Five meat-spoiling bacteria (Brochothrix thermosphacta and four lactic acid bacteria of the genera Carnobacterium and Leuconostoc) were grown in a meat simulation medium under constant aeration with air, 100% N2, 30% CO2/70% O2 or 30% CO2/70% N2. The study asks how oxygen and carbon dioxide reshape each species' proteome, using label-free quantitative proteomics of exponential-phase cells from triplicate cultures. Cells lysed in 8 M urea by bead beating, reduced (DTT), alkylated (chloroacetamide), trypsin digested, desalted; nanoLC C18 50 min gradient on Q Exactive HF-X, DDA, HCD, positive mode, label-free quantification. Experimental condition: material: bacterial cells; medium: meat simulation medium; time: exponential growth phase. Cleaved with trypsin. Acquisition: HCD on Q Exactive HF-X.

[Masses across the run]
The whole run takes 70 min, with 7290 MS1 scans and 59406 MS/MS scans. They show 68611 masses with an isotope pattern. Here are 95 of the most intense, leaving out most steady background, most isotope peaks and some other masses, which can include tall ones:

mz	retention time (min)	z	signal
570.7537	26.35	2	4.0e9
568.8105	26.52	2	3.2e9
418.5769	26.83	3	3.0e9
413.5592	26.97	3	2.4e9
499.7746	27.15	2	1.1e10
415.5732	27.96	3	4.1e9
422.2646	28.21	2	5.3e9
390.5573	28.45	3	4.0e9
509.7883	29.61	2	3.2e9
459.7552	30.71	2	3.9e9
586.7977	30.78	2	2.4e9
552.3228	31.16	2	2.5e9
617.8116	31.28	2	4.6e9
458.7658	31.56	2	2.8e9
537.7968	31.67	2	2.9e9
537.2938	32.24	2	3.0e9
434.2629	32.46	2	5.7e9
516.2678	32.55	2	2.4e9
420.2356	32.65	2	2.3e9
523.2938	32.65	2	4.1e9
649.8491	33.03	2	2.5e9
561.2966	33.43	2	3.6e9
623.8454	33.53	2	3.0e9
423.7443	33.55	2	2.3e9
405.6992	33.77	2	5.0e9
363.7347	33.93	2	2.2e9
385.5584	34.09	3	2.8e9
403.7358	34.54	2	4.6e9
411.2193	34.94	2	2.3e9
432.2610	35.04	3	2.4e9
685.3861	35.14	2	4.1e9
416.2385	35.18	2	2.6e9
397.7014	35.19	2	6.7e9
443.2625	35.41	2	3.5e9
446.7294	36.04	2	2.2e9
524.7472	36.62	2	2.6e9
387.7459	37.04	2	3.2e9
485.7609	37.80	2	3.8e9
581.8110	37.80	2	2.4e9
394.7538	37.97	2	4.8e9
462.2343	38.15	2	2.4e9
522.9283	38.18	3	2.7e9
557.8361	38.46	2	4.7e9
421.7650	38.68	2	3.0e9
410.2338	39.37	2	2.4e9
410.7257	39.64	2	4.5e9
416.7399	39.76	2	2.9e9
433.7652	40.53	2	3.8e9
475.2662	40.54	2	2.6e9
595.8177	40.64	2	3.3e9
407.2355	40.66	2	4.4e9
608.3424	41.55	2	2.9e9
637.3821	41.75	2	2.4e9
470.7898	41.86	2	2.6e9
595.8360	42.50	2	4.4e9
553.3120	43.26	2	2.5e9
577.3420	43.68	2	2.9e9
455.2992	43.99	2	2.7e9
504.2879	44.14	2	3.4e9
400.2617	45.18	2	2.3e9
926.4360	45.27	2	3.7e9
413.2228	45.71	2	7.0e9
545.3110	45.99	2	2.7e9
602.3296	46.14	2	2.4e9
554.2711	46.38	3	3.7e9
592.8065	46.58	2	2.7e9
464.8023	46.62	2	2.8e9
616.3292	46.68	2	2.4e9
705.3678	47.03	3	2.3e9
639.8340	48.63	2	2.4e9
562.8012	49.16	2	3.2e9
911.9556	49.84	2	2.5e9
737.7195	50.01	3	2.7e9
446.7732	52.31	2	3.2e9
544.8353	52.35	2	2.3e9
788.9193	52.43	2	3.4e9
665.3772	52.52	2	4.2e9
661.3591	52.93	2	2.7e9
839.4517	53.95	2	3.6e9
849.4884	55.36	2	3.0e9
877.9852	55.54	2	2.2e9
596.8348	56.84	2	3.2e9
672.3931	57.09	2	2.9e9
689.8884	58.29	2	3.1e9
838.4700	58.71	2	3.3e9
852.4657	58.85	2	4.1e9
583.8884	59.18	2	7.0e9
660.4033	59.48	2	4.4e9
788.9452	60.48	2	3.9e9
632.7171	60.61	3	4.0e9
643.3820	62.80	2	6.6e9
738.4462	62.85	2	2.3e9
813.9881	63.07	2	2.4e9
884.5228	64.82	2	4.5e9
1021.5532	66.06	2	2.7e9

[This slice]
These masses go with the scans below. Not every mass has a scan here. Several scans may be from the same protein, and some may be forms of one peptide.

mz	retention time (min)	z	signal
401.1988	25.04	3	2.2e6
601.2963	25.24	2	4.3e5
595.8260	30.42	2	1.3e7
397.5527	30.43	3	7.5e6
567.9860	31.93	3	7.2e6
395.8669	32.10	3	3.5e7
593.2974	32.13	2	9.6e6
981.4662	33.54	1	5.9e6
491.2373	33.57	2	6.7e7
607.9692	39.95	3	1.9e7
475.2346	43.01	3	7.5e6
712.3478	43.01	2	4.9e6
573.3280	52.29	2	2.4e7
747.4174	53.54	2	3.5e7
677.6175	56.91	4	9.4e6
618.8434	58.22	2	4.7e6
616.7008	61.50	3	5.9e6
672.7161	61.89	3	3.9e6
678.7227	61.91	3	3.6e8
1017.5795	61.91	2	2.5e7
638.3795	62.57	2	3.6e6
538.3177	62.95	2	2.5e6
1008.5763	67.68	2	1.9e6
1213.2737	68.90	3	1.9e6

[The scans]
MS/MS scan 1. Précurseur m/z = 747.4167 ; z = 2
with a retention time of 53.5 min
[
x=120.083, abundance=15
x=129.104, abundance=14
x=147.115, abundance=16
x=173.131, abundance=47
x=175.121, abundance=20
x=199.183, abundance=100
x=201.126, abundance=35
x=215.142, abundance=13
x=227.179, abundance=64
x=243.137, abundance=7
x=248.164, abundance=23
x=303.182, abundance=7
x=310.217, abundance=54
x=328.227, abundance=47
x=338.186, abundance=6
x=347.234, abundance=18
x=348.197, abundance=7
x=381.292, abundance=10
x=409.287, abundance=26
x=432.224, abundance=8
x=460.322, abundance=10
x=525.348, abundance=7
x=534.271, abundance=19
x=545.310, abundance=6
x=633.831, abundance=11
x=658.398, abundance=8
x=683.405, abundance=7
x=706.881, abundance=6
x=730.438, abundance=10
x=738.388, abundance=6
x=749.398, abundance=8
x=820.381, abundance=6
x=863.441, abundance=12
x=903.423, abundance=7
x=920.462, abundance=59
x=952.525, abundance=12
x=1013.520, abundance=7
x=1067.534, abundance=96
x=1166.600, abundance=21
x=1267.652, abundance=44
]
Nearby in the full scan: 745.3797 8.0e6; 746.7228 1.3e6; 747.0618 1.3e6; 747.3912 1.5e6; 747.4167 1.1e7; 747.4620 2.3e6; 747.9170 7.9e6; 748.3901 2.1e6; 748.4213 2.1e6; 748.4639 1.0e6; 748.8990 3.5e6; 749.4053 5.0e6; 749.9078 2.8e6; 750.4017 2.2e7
Interpreted peaks:
a2	199.18
y9	1067.53
b2	227.18
y8	920.46
b3-H2O	310.22
b3	328.23
internal TV-CO	173.13
y11	1267.65
internal TV	201.13
b4-H2O	409.29
y2	248.16
y10	1166.60
y9++	534.27
y3	347.23
y1	147.12
Imm-F	120.08
y1-H2O	129.10
internal IT	215.14
y7	863.44
y4	460.32
y6	749.40
y7++	432.22
internal TVF	348.20
internal EI	243.14
Suggested sequence: LITVFGNC(+57.02)EIVTK
Conf.: 99%
From: Class I SAM-dependent methyltransferase (CNY62_06425, A0A1D2KCY1)

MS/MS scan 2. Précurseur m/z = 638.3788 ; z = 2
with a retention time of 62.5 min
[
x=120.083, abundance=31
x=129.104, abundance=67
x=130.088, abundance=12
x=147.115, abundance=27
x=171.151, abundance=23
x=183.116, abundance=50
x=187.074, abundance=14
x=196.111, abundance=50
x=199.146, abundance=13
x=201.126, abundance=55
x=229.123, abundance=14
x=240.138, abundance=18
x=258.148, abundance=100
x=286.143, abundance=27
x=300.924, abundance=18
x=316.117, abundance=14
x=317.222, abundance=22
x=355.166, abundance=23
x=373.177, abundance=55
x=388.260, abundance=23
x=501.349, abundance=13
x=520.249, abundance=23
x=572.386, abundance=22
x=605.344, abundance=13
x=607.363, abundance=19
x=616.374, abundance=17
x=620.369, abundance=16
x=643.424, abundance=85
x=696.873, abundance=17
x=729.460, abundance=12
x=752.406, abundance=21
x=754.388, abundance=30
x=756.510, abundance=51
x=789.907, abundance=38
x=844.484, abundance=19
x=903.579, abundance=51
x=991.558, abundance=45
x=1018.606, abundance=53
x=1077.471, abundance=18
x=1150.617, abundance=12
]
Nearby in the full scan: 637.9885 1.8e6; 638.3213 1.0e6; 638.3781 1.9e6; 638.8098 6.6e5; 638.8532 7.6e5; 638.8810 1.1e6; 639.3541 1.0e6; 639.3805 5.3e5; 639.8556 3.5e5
Interpreted peaks:
b2	258.15
y7	643.42
y1-H2O	129.10
b3	373.18
y10	1018.61
y8	756.51
y9	903.58
Imm-F	120.08
y1	147.12
b4	520.25
b3-H2O	355.17
y4	388.26
y6	572.39
y3	317.22
b2-H2O	240.14
y5	501.35
y1-NH3	130.09
Suggested sequence: TK(+27.99)DFIAALAGLK
Conf.: 60%
Not ruled out: (+27.99)-TKDFIAALAGLK - 30%
From: Large ribosomal subunit protein uL4 (rplD, A0A1D2KCZ3)

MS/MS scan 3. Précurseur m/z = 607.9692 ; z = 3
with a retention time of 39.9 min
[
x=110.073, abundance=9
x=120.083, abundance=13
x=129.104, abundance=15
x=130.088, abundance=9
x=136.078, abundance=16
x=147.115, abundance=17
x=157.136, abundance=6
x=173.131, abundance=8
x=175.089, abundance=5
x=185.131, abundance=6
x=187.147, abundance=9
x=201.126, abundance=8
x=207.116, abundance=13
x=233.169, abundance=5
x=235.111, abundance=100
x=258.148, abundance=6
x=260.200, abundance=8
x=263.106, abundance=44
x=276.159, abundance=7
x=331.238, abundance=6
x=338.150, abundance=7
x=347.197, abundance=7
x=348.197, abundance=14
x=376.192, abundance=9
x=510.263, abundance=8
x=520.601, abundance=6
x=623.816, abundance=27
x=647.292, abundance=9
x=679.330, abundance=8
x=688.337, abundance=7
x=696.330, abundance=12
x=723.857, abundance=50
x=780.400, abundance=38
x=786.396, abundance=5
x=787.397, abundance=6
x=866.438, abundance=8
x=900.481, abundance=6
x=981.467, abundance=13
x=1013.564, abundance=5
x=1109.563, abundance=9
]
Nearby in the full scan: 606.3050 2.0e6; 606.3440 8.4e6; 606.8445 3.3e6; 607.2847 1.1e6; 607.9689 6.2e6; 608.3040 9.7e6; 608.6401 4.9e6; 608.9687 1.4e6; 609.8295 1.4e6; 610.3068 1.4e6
Interpreted peaks:
a2	235.11
y13++	723.86
b2	263.11
y14++	780.40
y11++	623.82
y1	147.12
Imm-Y	136.08
y1-H2O	129.10
a3	348.20
Imm-F	120.08
y9	981.47
y6	696.33
Imm-H	110.07
b3	376.19
y10	1109.56
y1-NH3	130.09
y8	866.44
y12-H2O++	679.33
y4	510.26
y2	276.16
y12++	688.34
internal AEH	338.15
y3	347.20
internal IA-CO	157.14
y2-H2O	258.15
y14+++	520.60
internal IA	185.13
Suggested sequence: DFIAEHKDGLGEYAEK
Conf.: 99%
From: Isoleucyl-tRNA synthetase (BTBSAS_30070, A0A291KEF0)

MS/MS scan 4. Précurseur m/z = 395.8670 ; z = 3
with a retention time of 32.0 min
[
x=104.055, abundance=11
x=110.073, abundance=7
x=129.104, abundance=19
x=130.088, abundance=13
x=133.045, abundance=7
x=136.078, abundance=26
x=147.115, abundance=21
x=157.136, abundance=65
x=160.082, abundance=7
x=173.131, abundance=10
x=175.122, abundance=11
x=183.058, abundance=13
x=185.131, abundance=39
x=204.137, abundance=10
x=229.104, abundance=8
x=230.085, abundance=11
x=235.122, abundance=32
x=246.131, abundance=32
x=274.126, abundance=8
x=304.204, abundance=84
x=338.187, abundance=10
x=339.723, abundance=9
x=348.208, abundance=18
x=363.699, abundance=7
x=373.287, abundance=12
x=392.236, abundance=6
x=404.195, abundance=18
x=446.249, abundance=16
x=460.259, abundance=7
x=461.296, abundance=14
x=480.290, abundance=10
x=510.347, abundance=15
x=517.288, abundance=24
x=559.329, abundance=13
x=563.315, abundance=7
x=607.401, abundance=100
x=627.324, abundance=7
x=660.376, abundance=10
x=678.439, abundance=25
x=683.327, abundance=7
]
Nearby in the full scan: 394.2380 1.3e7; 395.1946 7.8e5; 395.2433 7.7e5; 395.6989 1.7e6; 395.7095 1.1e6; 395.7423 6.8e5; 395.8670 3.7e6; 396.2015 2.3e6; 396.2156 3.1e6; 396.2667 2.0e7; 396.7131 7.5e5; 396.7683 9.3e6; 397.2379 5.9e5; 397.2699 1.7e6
Interpreted peaks:
y3	404.20
y1	175.12
Imm-M	104.06
a2	173.13
b3	338.19
b6	683.33
Imm-H	110.07
Suggested sequence: TVHMVDVNDR
Conf.: 90%
From: Class I SAM-dependent methyltransferase (CNY62_06425, A0A1D2KCY1)

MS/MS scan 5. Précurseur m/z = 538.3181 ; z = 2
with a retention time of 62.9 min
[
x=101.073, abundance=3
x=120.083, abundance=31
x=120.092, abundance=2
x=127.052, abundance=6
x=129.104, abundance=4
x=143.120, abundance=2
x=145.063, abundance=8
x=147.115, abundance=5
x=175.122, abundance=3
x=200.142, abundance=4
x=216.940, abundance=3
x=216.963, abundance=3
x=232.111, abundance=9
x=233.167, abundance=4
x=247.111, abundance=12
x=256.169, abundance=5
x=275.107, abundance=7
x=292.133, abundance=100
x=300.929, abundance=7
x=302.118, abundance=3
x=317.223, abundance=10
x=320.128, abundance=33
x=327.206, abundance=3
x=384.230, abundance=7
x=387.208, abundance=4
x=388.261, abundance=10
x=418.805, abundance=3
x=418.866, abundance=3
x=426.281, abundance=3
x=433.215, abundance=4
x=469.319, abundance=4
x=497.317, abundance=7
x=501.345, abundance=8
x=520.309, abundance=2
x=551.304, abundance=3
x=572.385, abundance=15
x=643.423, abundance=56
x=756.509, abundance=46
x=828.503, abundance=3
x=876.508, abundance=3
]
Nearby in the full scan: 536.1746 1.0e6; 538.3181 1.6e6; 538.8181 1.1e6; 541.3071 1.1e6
Interpreted peaks:
a2	292.13
y7	643.42
y8	756.51
b2	320.13
Imm-F	120.08
y6	572.39
y4	388.26
y3	317.22
a1	145.06
y5	501.35
y1	147.12
internal IAA	256.17
b3	433.22
y1-H2O	129.10
internal AALA	327.21
b2-H2O	302.12
Suggested sequence: (+57.02)-DFIAALAGLK
Conf.: 55%
Not ruled out: D(+57.02)FIAALAGLK - 10%
From: Large ribosomal subunit protein uL4 (rplD, A0A1D2KCZ3), if the peptide is right

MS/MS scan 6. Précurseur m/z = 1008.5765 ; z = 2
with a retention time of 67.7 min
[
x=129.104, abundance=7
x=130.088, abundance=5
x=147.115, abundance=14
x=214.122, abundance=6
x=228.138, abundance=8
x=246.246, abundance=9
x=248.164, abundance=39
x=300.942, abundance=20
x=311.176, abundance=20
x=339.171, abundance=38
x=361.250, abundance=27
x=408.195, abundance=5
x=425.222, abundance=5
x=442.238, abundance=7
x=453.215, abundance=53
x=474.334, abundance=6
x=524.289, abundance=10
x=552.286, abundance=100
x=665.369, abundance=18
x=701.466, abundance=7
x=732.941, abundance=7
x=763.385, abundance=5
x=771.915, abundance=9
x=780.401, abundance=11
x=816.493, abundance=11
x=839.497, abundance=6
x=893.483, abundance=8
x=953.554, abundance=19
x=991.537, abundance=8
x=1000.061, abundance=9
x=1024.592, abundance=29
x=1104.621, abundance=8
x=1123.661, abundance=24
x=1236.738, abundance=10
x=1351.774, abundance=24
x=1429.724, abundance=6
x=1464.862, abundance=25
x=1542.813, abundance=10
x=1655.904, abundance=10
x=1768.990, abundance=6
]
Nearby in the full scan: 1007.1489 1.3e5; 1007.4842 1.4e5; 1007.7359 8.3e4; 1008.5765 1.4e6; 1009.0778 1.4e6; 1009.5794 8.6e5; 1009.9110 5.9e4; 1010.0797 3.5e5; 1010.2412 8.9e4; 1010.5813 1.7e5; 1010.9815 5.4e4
Interpreted peaks:
b6	552.29
b5	453.22
y2	248.16
b4	339.17
y9	1024.59
y3	361.25
y13	1464.86
y10	1123.66
y12	1351.77
a4	311.18
y8	953.55
b7	665.37
y1	147.12
b8	780.40
y7	816.49
b15	1542.81
a6	524.29
b16	1655.90
y11	1236.74
b15++	771.92
parent-NH3++	1000.06
b9	893.48
internal IN	228.14
internal NVLD	442.24
y1-H2O	129.10
y13++	732.94
y6	701.47
internal NV	214.12
b17	1768.99
b14	1429.72
y4	474.33
y15++	839.50
y1-NH3	130.09
a5	425.22
Suggested sequence: AD(-18.01)GINVLDIVAHDNLIITK
Conf.: 85%
From: Large ribosomal subunit protein uL4 (rplD, A0A1D2KCZ3)

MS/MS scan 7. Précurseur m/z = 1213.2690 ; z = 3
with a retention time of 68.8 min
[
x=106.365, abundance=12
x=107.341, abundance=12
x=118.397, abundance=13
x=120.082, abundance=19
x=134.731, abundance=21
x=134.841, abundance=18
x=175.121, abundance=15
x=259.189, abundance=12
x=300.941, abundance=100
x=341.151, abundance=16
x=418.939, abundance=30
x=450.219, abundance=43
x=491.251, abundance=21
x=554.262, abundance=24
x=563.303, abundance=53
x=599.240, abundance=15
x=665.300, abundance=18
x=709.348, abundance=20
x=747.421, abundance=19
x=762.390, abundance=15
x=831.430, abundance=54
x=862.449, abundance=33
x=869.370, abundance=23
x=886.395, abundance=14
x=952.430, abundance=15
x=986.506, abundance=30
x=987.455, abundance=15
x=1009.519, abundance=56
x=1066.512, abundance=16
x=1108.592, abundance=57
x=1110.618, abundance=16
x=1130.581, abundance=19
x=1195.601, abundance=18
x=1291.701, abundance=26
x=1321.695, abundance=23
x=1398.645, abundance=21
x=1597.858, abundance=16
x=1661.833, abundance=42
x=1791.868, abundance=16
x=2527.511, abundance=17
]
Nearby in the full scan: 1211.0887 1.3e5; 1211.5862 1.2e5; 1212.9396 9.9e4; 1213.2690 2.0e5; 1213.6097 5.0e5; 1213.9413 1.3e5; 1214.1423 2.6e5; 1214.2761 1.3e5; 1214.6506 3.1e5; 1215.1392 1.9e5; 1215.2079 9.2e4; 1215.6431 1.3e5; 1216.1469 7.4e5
Interpreted peaks:
y9	1108.59
y8	1009.52
y14++	831.43
y4	563.30
y3	450.22
y14	1661.83
y7	862.45
internal PNENV	554.26
b9-NH3	869.37
y11	1321.70
b14-H2O	1398.65
y6	747.42
Imm-F	120.08
y1	175.12
b10	987.46
b9	886.40
Suggested sequence: QDGTNAGELTLNDSIFGIEPNENVVFDAIIM(+15.99)QR at M+1
Conf.: 65%
Not ruled out: QDGTNAGELTLN(+0.98)DSIFGIEPNENVVFDAIIM(+15.99)QR - 25%
From: Large ribosomal subunit protein uL4 (rplD, A0A1D2KCZ3)

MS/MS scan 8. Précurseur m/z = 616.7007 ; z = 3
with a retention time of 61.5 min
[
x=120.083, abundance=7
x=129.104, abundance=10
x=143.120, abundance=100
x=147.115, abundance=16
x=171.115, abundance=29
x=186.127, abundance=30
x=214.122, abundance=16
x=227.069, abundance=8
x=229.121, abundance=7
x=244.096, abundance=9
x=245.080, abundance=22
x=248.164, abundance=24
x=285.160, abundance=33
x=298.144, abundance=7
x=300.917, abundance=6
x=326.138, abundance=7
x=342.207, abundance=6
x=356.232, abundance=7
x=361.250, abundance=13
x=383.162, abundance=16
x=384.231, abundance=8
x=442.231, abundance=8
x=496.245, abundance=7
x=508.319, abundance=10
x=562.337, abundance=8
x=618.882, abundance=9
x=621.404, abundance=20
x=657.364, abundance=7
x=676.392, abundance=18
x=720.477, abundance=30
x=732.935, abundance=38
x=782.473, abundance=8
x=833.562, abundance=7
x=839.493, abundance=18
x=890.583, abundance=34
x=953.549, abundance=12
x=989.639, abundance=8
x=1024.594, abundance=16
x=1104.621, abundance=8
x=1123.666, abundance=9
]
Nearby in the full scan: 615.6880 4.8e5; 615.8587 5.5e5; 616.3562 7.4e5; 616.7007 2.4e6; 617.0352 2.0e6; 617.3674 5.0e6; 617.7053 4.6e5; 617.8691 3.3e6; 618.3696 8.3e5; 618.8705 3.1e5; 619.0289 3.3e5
Compared with scan 6, this peptide measures about 168.06 Da lighter. The peaks in common include scan 6's y1, y2, y3, y8, y9, y10, y13++ and y15++. Moved by the same mass: that scan's b4 to 171.12 (b2 here), b5 to 285.16 (b3 here), b6 to 384.23 (b4 here).
Interpreted peaks:
a2	143.12
y13++	732.94
b3	285.16
internal NV-CO	186.13
b2	171.12
y2	248.16
y15++	839.49
y12++	676.39
y9	1024.59
internal NV	214.12
y1	147.12
y3	361.25
y8	953.55
y1-H2O	129.10
y10	1123.67
y11++	618.88
y10++	562.34
y14++	782.47
b4	384.23
internal LD	229.12
a4	356.23
internal LDI	342.21
Suggested sequence: GINVLDIVAHDNLIITK
Conf.: 99%
From: Large ribosomal subunit protein uL4 (rplD, A0A1D2KCZ3)

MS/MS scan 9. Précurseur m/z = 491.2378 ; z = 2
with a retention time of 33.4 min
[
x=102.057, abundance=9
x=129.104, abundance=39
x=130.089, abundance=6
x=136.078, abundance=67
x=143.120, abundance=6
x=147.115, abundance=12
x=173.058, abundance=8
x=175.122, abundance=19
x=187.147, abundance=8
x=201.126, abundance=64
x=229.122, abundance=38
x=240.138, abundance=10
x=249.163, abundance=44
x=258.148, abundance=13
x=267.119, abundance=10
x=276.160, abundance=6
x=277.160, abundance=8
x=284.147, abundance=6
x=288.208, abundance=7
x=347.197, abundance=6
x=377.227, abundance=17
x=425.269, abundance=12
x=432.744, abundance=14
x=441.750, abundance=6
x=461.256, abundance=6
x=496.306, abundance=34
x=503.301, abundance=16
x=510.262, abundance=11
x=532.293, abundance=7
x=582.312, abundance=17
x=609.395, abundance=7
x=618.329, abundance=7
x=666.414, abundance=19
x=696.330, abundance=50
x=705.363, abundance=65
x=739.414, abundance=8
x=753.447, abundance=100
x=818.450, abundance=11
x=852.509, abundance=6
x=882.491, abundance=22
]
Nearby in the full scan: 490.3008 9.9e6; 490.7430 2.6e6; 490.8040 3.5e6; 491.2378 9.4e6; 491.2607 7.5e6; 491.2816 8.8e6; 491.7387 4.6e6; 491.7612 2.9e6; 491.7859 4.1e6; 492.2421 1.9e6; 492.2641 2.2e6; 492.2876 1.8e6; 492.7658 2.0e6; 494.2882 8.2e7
Compared with scan 3, the neutral mass is about 840.42 Da lighter. The peaks in common include scan 3's y1, y2, y3, y4 and y6.
Interpreted peaks:
Imm-Y	136.08
y6	696.33
y1-H2O	129.10
a3	258.15
y1	147.12
y4	510.26
Imm-E	102.06
b2	173.06
y3	347.20
y1-NH3	130.09
y2	276.16
Suggested sequence: DGLGEYAEK
Conf.: 99%
From: Isoleucyl-tRNA synthetase (BTBSAS_30070, A0A291KEF0)

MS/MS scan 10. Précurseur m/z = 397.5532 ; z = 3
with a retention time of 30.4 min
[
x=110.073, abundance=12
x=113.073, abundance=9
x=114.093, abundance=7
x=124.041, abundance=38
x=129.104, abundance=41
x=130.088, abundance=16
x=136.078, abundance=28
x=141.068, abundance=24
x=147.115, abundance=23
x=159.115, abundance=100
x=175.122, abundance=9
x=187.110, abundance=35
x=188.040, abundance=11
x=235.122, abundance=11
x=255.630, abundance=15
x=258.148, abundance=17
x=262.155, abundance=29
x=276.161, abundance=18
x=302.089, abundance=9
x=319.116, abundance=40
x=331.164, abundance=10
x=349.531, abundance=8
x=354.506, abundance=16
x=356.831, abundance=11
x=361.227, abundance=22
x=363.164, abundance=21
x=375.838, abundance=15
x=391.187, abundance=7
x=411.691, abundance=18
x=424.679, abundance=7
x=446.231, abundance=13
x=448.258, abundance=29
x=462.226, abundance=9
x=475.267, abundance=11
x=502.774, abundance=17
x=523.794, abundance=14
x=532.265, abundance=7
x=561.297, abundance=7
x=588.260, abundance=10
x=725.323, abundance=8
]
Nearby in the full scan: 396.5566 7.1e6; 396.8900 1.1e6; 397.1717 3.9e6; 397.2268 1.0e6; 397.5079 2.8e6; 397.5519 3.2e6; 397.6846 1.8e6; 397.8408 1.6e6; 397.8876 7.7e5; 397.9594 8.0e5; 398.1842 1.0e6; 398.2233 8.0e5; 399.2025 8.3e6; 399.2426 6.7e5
Interpreted peaks:
a2	159.12
y1-H2O	129.10
b2	187.11
y1	147.12
y2	276.16
y9++	502.77
y2-H2O	258.15
y1-NH3	130.09
y8++	446.23
internal SDK	331.16
y4	462.23
y3	391.19
y5	561.30
Suggested sequence: SVLSDKVAN(+0.98)EK
Conf.: 99%
From: Large ribosomal subunit protein uL4 (rplD, A0A1D2KCZ3)

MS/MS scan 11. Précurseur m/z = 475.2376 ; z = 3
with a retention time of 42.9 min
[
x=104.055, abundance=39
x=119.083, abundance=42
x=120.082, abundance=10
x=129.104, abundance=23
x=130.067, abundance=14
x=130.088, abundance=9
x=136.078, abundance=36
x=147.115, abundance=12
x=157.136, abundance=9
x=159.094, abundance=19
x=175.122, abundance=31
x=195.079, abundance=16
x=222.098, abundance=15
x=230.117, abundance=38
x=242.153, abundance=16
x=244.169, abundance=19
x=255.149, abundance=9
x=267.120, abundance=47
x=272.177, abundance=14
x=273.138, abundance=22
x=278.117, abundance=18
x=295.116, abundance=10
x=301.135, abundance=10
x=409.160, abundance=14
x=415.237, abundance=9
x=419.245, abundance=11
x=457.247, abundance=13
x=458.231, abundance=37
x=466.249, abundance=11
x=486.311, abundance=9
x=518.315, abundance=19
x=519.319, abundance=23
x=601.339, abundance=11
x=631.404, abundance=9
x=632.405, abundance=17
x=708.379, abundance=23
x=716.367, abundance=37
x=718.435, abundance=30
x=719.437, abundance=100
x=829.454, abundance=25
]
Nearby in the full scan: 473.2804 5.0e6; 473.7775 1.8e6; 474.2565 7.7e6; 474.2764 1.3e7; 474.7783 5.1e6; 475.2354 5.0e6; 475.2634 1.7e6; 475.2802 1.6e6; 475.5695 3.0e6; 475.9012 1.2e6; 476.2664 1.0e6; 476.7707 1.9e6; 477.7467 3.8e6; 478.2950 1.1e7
Interpreted peaks:
a2	267.12
Imm-M	104.06
y6	716.37
Imm-Y	136.08
y7	829.45
y1-H2O	129.10
Imm-W	159.09
y2	244.17
b3	409.16
y1	147.12
y5	601.34
b2	295.12
y4	486.31
y1-NH3	130.09
Suggested sequence: MYNWLDDNKPK
Conf.: 90%
From: DnaD domain protein (BTBSAS_210005, A0A1D2KD25)
Likely interfering peptide: TQSIVFPR (2+, m/z 474.28): y1 175.12, b2 230.12, y2 272.18, y3 419.25, y4 518.32, y5 631.40, y6 718.44

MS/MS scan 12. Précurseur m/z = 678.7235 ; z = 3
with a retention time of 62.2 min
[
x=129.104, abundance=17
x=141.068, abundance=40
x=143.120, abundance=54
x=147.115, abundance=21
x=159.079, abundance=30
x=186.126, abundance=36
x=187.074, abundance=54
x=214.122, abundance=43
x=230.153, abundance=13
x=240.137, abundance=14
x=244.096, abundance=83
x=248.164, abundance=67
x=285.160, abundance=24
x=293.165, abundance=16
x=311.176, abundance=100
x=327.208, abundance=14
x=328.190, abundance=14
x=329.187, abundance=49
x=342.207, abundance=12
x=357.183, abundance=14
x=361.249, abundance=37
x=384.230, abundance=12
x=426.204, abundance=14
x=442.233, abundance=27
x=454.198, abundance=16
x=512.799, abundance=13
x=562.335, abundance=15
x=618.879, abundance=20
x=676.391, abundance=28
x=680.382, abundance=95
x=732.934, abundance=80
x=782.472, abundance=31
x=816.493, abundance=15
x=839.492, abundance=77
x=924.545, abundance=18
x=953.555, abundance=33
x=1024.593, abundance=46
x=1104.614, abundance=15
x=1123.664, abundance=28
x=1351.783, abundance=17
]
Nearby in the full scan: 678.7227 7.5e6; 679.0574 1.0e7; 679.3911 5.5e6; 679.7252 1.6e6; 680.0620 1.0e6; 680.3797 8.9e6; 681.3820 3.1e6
Against scan 6, this peptide measures about 18.01 Da heavier. Shared peaks include scan 6's y3, y7, y8, y9, y10, y12, y13++ and y15++. Moved by the same mass: that scan's b4 to 357.18.
Interpreted peaks:
b3	244.10
y13++	732.93
y15++	839.49
y2	248.16
b2	187.07
a4	329.19
y9	1024.59
internal NV	214.12
y3	361.25
internal NV-CO	186.13
y8	953.56
y14++	782.47
a2	159.08
y10	1123.66
y12++	676.39
internal NVLD	442.23
internal GIN	285.16
y1	147.12
y11++	618.88
y17++	924.55
y1-H2O	129.10
y12	1351.78
b5-NH3	454.20
y7	816.49
y10++	562.34
internal VLD	328.19
b4	357.18
internal INV	327.21
y9++	512.80
y2-H2O	230.15
internal LDI	342.21
internal GINV	384.23
Suggested sequence: ADGINVLDIVAHDNLIITK
Conf.: 99%
From: Large ribosomal subunit protein uL4 (rplD, A0A1D2KCZ3)

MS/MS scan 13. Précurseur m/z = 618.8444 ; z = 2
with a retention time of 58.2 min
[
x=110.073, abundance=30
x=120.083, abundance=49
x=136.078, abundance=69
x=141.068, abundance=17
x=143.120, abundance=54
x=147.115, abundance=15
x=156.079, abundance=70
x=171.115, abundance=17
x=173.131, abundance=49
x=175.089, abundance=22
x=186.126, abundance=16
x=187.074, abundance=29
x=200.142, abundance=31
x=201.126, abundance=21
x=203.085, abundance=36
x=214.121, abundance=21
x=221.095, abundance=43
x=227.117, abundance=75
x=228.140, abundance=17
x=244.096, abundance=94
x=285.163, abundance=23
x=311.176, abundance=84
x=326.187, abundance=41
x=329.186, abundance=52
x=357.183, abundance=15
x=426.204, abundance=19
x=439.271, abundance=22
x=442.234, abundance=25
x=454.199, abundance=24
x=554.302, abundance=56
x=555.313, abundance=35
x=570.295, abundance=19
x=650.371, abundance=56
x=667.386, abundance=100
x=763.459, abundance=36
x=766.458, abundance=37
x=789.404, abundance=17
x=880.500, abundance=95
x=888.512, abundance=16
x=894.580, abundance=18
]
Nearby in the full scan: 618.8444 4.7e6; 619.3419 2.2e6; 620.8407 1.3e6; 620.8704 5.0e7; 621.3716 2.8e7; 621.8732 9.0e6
Against scan 12, the neutral mass is about 797.47 Da lighter. Recurring here: scan 12's b2, b3 and b4. Moved by the same mass: that scan's y8 to 156.08 (y1 here), y9 to 227.12 (y2 here), y10 to 326.19 (y3 here), y12 to 554.30 (y5 here).
Interpreted peaks:
y6	667.39
y8	880.50
b3	244.10
y2	227.12
y1	156.08
y5	554.30
internal GI-CO	143.12
a4	329.19
y3	326.19
y7	766.46
internal IN-CO	200.14
Imm-H	110.07
b2	187.07
internal NVLD	442.23
b5-NH3	454.20
y4	439.27
internal NV	214.12
b6	570.30
internal IN	228.14
internal GI	171.12
internal NV-CO	186.13
b4	357.18
Suggested sequence: ADGINVLDIVAH
Conf.: 99%
From: Large ribosomal subunit protein uL4 (rplD, A0A1D2KCZ3)

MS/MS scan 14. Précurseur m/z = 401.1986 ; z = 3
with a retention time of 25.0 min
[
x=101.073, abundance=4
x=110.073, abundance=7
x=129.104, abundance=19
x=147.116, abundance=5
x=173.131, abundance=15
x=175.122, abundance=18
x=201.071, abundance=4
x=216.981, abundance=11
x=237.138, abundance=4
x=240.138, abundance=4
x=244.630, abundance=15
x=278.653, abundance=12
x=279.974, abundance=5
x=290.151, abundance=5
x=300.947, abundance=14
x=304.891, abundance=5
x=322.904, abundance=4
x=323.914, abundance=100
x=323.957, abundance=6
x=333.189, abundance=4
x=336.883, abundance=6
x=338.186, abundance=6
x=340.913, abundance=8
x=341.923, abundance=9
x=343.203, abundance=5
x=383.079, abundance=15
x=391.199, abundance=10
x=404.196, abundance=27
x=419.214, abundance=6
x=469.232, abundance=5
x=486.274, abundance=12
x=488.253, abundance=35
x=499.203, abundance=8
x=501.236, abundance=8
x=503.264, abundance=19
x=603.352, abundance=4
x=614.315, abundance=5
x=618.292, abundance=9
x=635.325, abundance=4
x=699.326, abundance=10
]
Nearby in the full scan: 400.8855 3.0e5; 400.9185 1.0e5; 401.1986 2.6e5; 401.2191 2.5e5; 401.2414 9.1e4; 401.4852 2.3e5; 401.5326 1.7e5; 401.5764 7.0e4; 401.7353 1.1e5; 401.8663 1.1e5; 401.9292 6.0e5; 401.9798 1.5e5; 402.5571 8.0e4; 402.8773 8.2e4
Against scan 4, the neutral mass is about 15.99 Da heavier. Recurring here: scan 4's b3, y1 and y3. Shifted by that mass: that scan's b6 to 699.33.
Interpreted peaks:
y3	404.20
y4	503.26
y1	175.12
a2	173.13
b6	699.33
y5	618.29
internal HM(+15.99)VD	499.20
y8++	501.24
Imm-H	110.07
b3	338.19
y2	290.15
b6-CH4SO	635.33
Suggested sequence: TVHM(+15.99)VDVNDR
Conf.: 99%
From: Class I SAM-dependent methyltransferase (CNY62_06425, A0A1D2KCY1)

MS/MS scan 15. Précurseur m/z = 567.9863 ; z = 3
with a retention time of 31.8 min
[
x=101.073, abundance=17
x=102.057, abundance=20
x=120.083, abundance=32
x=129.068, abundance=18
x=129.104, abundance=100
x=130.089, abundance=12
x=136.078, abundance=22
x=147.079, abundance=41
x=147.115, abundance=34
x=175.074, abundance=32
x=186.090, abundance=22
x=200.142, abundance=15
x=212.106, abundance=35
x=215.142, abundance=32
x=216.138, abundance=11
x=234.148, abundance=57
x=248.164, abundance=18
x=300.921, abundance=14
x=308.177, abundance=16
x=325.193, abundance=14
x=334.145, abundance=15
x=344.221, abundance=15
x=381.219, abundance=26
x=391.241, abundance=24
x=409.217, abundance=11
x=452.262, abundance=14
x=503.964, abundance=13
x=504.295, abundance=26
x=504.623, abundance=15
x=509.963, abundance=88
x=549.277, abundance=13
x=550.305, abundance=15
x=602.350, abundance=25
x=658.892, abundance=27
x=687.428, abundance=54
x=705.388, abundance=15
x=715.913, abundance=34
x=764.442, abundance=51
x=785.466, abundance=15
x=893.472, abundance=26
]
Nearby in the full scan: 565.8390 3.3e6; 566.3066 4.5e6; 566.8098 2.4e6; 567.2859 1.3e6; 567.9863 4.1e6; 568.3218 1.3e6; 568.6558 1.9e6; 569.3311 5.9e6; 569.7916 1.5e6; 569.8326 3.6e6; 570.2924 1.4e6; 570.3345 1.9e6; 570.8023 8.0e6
Interpreted peaks:
y1-H2O	129.10
y14+++	509.96
y6	687.43
y14++	764.44
a2	147.08
y1	147.12
y13++	715.91
Imm-F	120.08
b2	175.07
y12++	658.89
y11++	602.35
y3	391.24
Imm-E	102.06
y6++	344.22
internal PNL	325.19
y1-NH3	130.09
Suggested sequence: SSPNLTSEAKPAKPFK
Conf.: 90%
From: DnaD domain protein (BTBSAS_210005, A0A1D2KD25)

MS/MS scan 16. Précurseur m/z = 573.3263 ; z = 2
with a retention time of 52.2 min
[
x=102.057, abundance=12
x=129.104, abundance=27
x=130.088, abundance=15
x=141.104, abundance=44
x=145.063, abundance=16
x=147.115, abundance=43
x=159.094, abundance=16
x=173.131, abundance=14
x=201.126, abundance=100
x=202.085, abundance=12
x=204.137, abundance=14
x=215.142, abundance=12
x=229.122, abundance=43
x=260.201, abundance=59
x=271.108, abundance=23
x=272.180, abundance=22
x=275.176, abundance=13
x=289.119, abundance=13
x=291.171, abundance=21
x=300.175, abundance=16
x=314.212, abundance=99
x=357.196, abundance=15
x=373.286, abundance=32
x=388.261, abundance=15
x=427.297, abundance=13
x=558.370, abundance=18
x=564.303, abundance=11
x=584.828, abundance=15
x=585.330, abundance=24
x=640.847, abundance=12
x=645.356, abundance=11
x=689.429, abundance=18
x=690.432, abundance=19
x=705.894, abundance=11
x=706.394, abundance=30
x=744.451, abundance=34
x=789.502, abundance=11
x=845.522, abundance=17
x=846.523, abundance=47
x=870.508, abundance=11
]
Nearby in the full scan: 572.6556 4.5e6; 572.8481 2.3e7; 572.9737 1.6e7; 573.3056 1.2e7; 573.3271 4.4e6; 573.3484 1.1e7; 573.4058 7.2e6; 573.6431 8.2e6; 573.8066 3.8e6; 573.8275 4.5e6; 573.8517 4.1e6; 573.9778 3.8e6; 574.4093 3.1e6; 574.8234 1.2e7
Interpreted peaks:
y1	147.12
y6	744.45
y1-H2O	129.10
b4-H2O	271.11
y5	558.37
Imm-W	159.09
b2	145.06
y1-NH3	130.09
y3	388.26
internal WAV	357.20
b4	289.12
y2	275.18
b3	202.09
Suggested sequence: SGGSIWAVIQK
Conf.: 99%
From: Class I SAM-dependent methyltransferase (CNY62_06425, A0A1D2KCY1)

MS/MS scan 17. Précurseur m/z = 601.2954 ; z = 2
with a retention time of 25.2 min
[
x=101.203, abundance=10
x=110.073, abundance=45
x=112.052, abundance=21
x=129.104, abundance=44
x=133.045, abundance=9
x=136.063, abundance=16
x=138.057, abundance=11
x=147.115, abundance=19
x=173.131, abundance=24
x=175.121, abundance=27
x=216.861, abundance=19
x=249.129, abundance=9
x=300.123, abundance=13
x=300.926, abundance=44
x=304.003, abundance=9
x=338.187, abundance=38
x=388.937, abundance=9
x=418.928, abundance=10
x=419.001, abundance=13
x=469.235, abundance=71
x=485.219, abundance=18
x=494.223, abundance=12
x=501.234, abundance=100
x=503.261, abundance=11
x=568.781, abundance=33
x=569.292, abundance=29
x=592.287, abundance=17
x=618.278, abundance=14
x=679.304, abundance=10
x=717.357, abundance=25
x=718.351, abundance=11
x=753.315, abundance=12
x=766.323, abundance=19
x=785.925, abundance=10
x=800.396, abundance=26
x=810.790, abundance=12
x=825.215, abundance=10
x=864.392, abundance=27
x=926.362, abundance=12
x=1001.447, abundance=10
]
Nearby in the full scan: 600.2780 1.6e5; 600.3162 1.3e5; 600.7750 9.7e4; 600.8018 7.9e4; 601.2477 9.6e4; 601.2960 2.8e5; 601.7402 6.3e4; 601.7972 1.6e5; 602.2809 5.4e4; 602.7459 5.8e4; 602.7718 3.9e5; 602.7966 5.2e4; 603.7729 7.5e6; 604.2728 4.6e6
The same neutral mass as scan 14, at another charge and at about the same time. Recurring here: scan 14's b3, y1, y4, y5 and y8++.
Interpreted peaks:
y8++	501.23
y8-CH4SO++	469.24
Imm-H	110.07
b3	338.19
parent-CH4SO++	569.29
y7	864.39
y1	175.12
y7-CH4SO	800.40
y6	717.36
a2	173.13
b4	485.22
parent-H2O++	592.29
y5	618.28
y4	503.26
y8	1001.45
Suggested sequence: TVHM(+15.99)VDVNDR
Conf.: 99%
From: Class I SAM-dependent methyltransferase (CNY62_06425, A0A1D2KCY1)

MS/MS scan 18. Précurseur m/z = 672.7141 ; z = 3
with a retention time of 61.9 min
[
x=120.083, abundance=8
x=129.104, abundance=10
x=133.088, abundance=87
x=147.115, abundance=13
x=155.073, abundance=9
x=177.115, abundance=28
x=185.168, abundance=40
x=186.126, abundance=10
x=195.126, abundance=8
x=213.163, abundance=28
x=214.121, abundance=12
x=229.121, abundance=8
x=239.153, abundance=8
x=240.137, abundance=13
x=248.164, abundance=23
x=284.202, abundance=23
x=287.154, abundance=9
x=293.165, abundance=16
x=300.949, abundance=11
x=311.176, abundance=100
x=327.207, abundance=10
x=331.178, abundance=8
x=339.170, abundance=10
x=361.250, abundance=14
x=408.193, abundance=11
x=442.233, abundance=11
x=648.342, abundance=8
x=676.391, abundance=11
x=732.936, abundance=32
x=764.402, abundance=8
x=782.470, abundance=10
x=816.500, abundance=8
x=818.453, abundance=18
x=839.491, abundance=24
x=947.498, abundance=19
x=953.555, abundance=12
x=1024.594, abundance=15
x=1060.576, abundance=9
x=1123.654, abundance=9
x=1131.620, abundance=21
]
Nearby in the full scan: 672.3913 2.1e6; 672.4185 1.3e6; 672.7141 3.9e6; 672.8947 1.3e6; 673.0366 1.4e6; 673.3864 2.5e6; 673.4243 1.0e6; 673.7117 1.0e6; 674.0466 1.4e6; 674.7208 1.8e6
The same neutral mass as scan 6, at another charge, but 6 min earlier. Shared peaks include scan 6's y2, y3, y7, y8, y9, y10, y13++ and y15++.
Interpreted peaks:
a4	311.18
y13++	732.94
y15++	839.49
internal IVA	284.20
y2	248.16
y9	1024.59
y3	361.25
y1	147.12
y8	953.56
y12++	676.39
internal NVLD	442.23
b4	339.17
y1-H2O	129.10
internal INV	327.21
y14++	782.47
y10	1123.65
y7	816.50
b7-NH3	648.34
Suggested sequence: AD(-18.01)GINVLDIVAHDNLIITK
Conf.: 85%
From: Large ribosomal subunit protein uL4 (rplD, A0A1D2KCZ3)

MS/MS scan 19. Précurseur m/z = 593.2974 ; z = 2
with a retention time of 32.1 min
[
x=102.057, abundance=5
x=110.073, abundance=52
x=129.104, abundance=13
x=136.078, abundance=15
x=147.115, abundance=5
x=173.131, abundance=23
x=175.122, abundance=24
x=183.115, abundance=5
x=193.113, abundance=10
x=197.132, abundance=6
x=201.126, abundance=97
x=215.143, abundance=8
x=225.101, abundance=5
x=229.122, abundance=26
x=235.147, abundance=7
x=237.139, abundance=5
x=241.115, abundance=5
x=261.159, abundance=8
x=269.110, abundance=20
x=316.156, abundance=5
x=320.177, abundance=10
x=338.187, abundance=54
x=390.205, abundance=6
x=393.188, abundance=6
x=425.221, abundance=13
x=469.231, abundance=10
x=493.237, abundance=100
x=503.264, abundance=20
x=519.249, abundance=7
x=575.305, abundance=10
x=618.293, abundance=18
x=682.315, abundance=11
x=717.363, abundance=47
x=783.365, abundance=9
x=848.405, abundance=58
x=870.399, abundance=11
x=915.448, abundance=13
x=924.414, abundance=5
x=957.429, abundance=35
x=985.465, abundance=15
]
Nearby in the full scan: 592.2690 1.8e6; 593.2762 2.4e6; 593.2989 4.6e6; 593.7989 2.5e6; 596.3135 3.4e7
Relative to scan 14, this peptide measures about 15.99 Da lighter. Shared peaks include scan 14's b3, y1, y4 and y5. Shifted by that mass, divided by the ion's charge: scan 14's y8++ to 493.24.
Interpreted peaks:
y8++	493.24
b2	201.13
y7	848.41
b3	338.19
Imm-H	110.07
y6	717.36
y1	175.12
a2	173.13
internal HM	269.11
y4	503.26
y5	618.29
y8	985.47
b3-H2O	320.18
b4	469.23
b2-H2O	183.12
internal VH	237.14
internal HM-CO	241.12
Suggested sequence: TVHMVDVNDR
Conf.: 99%
From: Class I SAM-dependent methyltransferase (CNY62_06425, A0A1D2KCY1)

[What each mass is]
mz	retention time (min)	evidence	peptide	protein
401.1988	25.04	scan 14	TVHM(+15.99)VDVNDR	Class I SAM-dependent methyltransferase (A0A1D2KCY1)
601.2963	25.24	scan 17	TVHM(+15.99)VDVNDR	Class I SAM-dependent methyltransferase (A0A1D2KCY1)
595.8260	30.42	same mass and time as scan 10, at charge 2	SVLSDKVAN(+0.98)EK	rplD
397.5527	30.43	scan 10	SVLSDKVAN(+0.98)EK	rplD
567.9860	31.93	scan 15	SSPNLTSEAKPAKPFK	DnaD domain protein (A0A1D2KD25)
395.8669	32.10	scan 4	TVHMVDVNDR	Class I SAM-dependent methyltransferase (A0A1D2KCY1)
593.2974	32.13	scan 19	TVHMVDVNDR	Class I SAM-dependent methyltransferase (A0A1D2KCY1)
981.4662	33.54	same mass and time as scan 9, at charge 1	DGLGEYAEK	Isoleucyl-tRNA synthetase (A0A291KEF0)
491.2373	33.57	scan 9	DGLGEYAEK	Isoleucyl-tRNA synthetase (A0A291KEF0)
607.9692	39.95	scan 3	DFIAEHKDGLGEYAEK	Isoleucyl-tRNA synthetase (A0A291KEF0)
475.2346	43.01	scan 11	MYNWLDDNKPK	DnaD domain protein (A0A1D2KD25)
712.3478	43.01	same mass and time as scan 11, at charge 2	MYNWLDDNKPK	DnaD domain protein (A0A1D2KD25)
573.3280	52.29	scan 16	SGGSIWAVIQK	Class I SAM-dependent methyltransferase (A0A1D2KCY1)
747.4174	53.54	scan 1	LITVFGNC(+57.02)EIVTK	Class I SAM-dependent methyltransferase (A0A1D2KCY1)
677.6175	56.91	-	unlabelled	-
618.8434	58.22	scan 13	ADGINVLDIVAH	rplD
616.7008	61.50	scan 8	GINVLDIVAHDNLIITK	rplD
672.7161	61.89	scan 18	AD(-18.01)GINVLDIVAHDNLIITK	rplD
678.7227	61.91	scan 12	ADGINVLDIVAHDNLIITK	rplD
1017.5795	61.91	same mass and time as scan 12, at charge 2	ADGINVLDIVAHDNLIITK	rplD
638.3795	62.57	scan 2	TK(+27.99)DFIAALAGLK (site uncertain)	rplD
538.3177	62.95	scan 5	(+57.02)-DFIAALAGLK (uncertain)	rplD, if the peptide is right
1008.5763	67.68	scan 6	AD(-18.01)GINVLDIVAHDNLIITK	rplD
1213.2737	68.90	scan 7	QDGTNAGELTLNDSIFGIEPNENVVFDAIIM(+15.99)QR at M+1 (uncertain)	rplD

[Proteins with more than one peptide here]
- Scans 1, 4, 14, 16, 17 and 19: 3 peptides of Class I SAM-dependent methyltransferase (CNY62_06425, A0A1D2KCY1). These scans cover residues 84-93, 155-165 and 176-188 of its 200 residues.
- Scans 2, 6, 7, 8, 10, 12, 13 and 18: 6 peptides of Large ribosomal subunit protein uL4 (rplD, A0A1D2KCZ3). These scans cover residues 9-41, 112-122, 136-147 and 178-196 of its 207 residues. Scan 5 may belong here too.
- Scans 3 and 9: 2 peptides of Isoleucyl-tRNA synthetase (BTBSAS_30070, A0A291KEF0). These scans cover residues 24-39 of its 62 residues.
- Scans 11 and 15: 2 peptides of DnaD domain protein (BTBSAS_210005, A0A1D2KD25). These scans cover residues 217-243 of its 244 residues.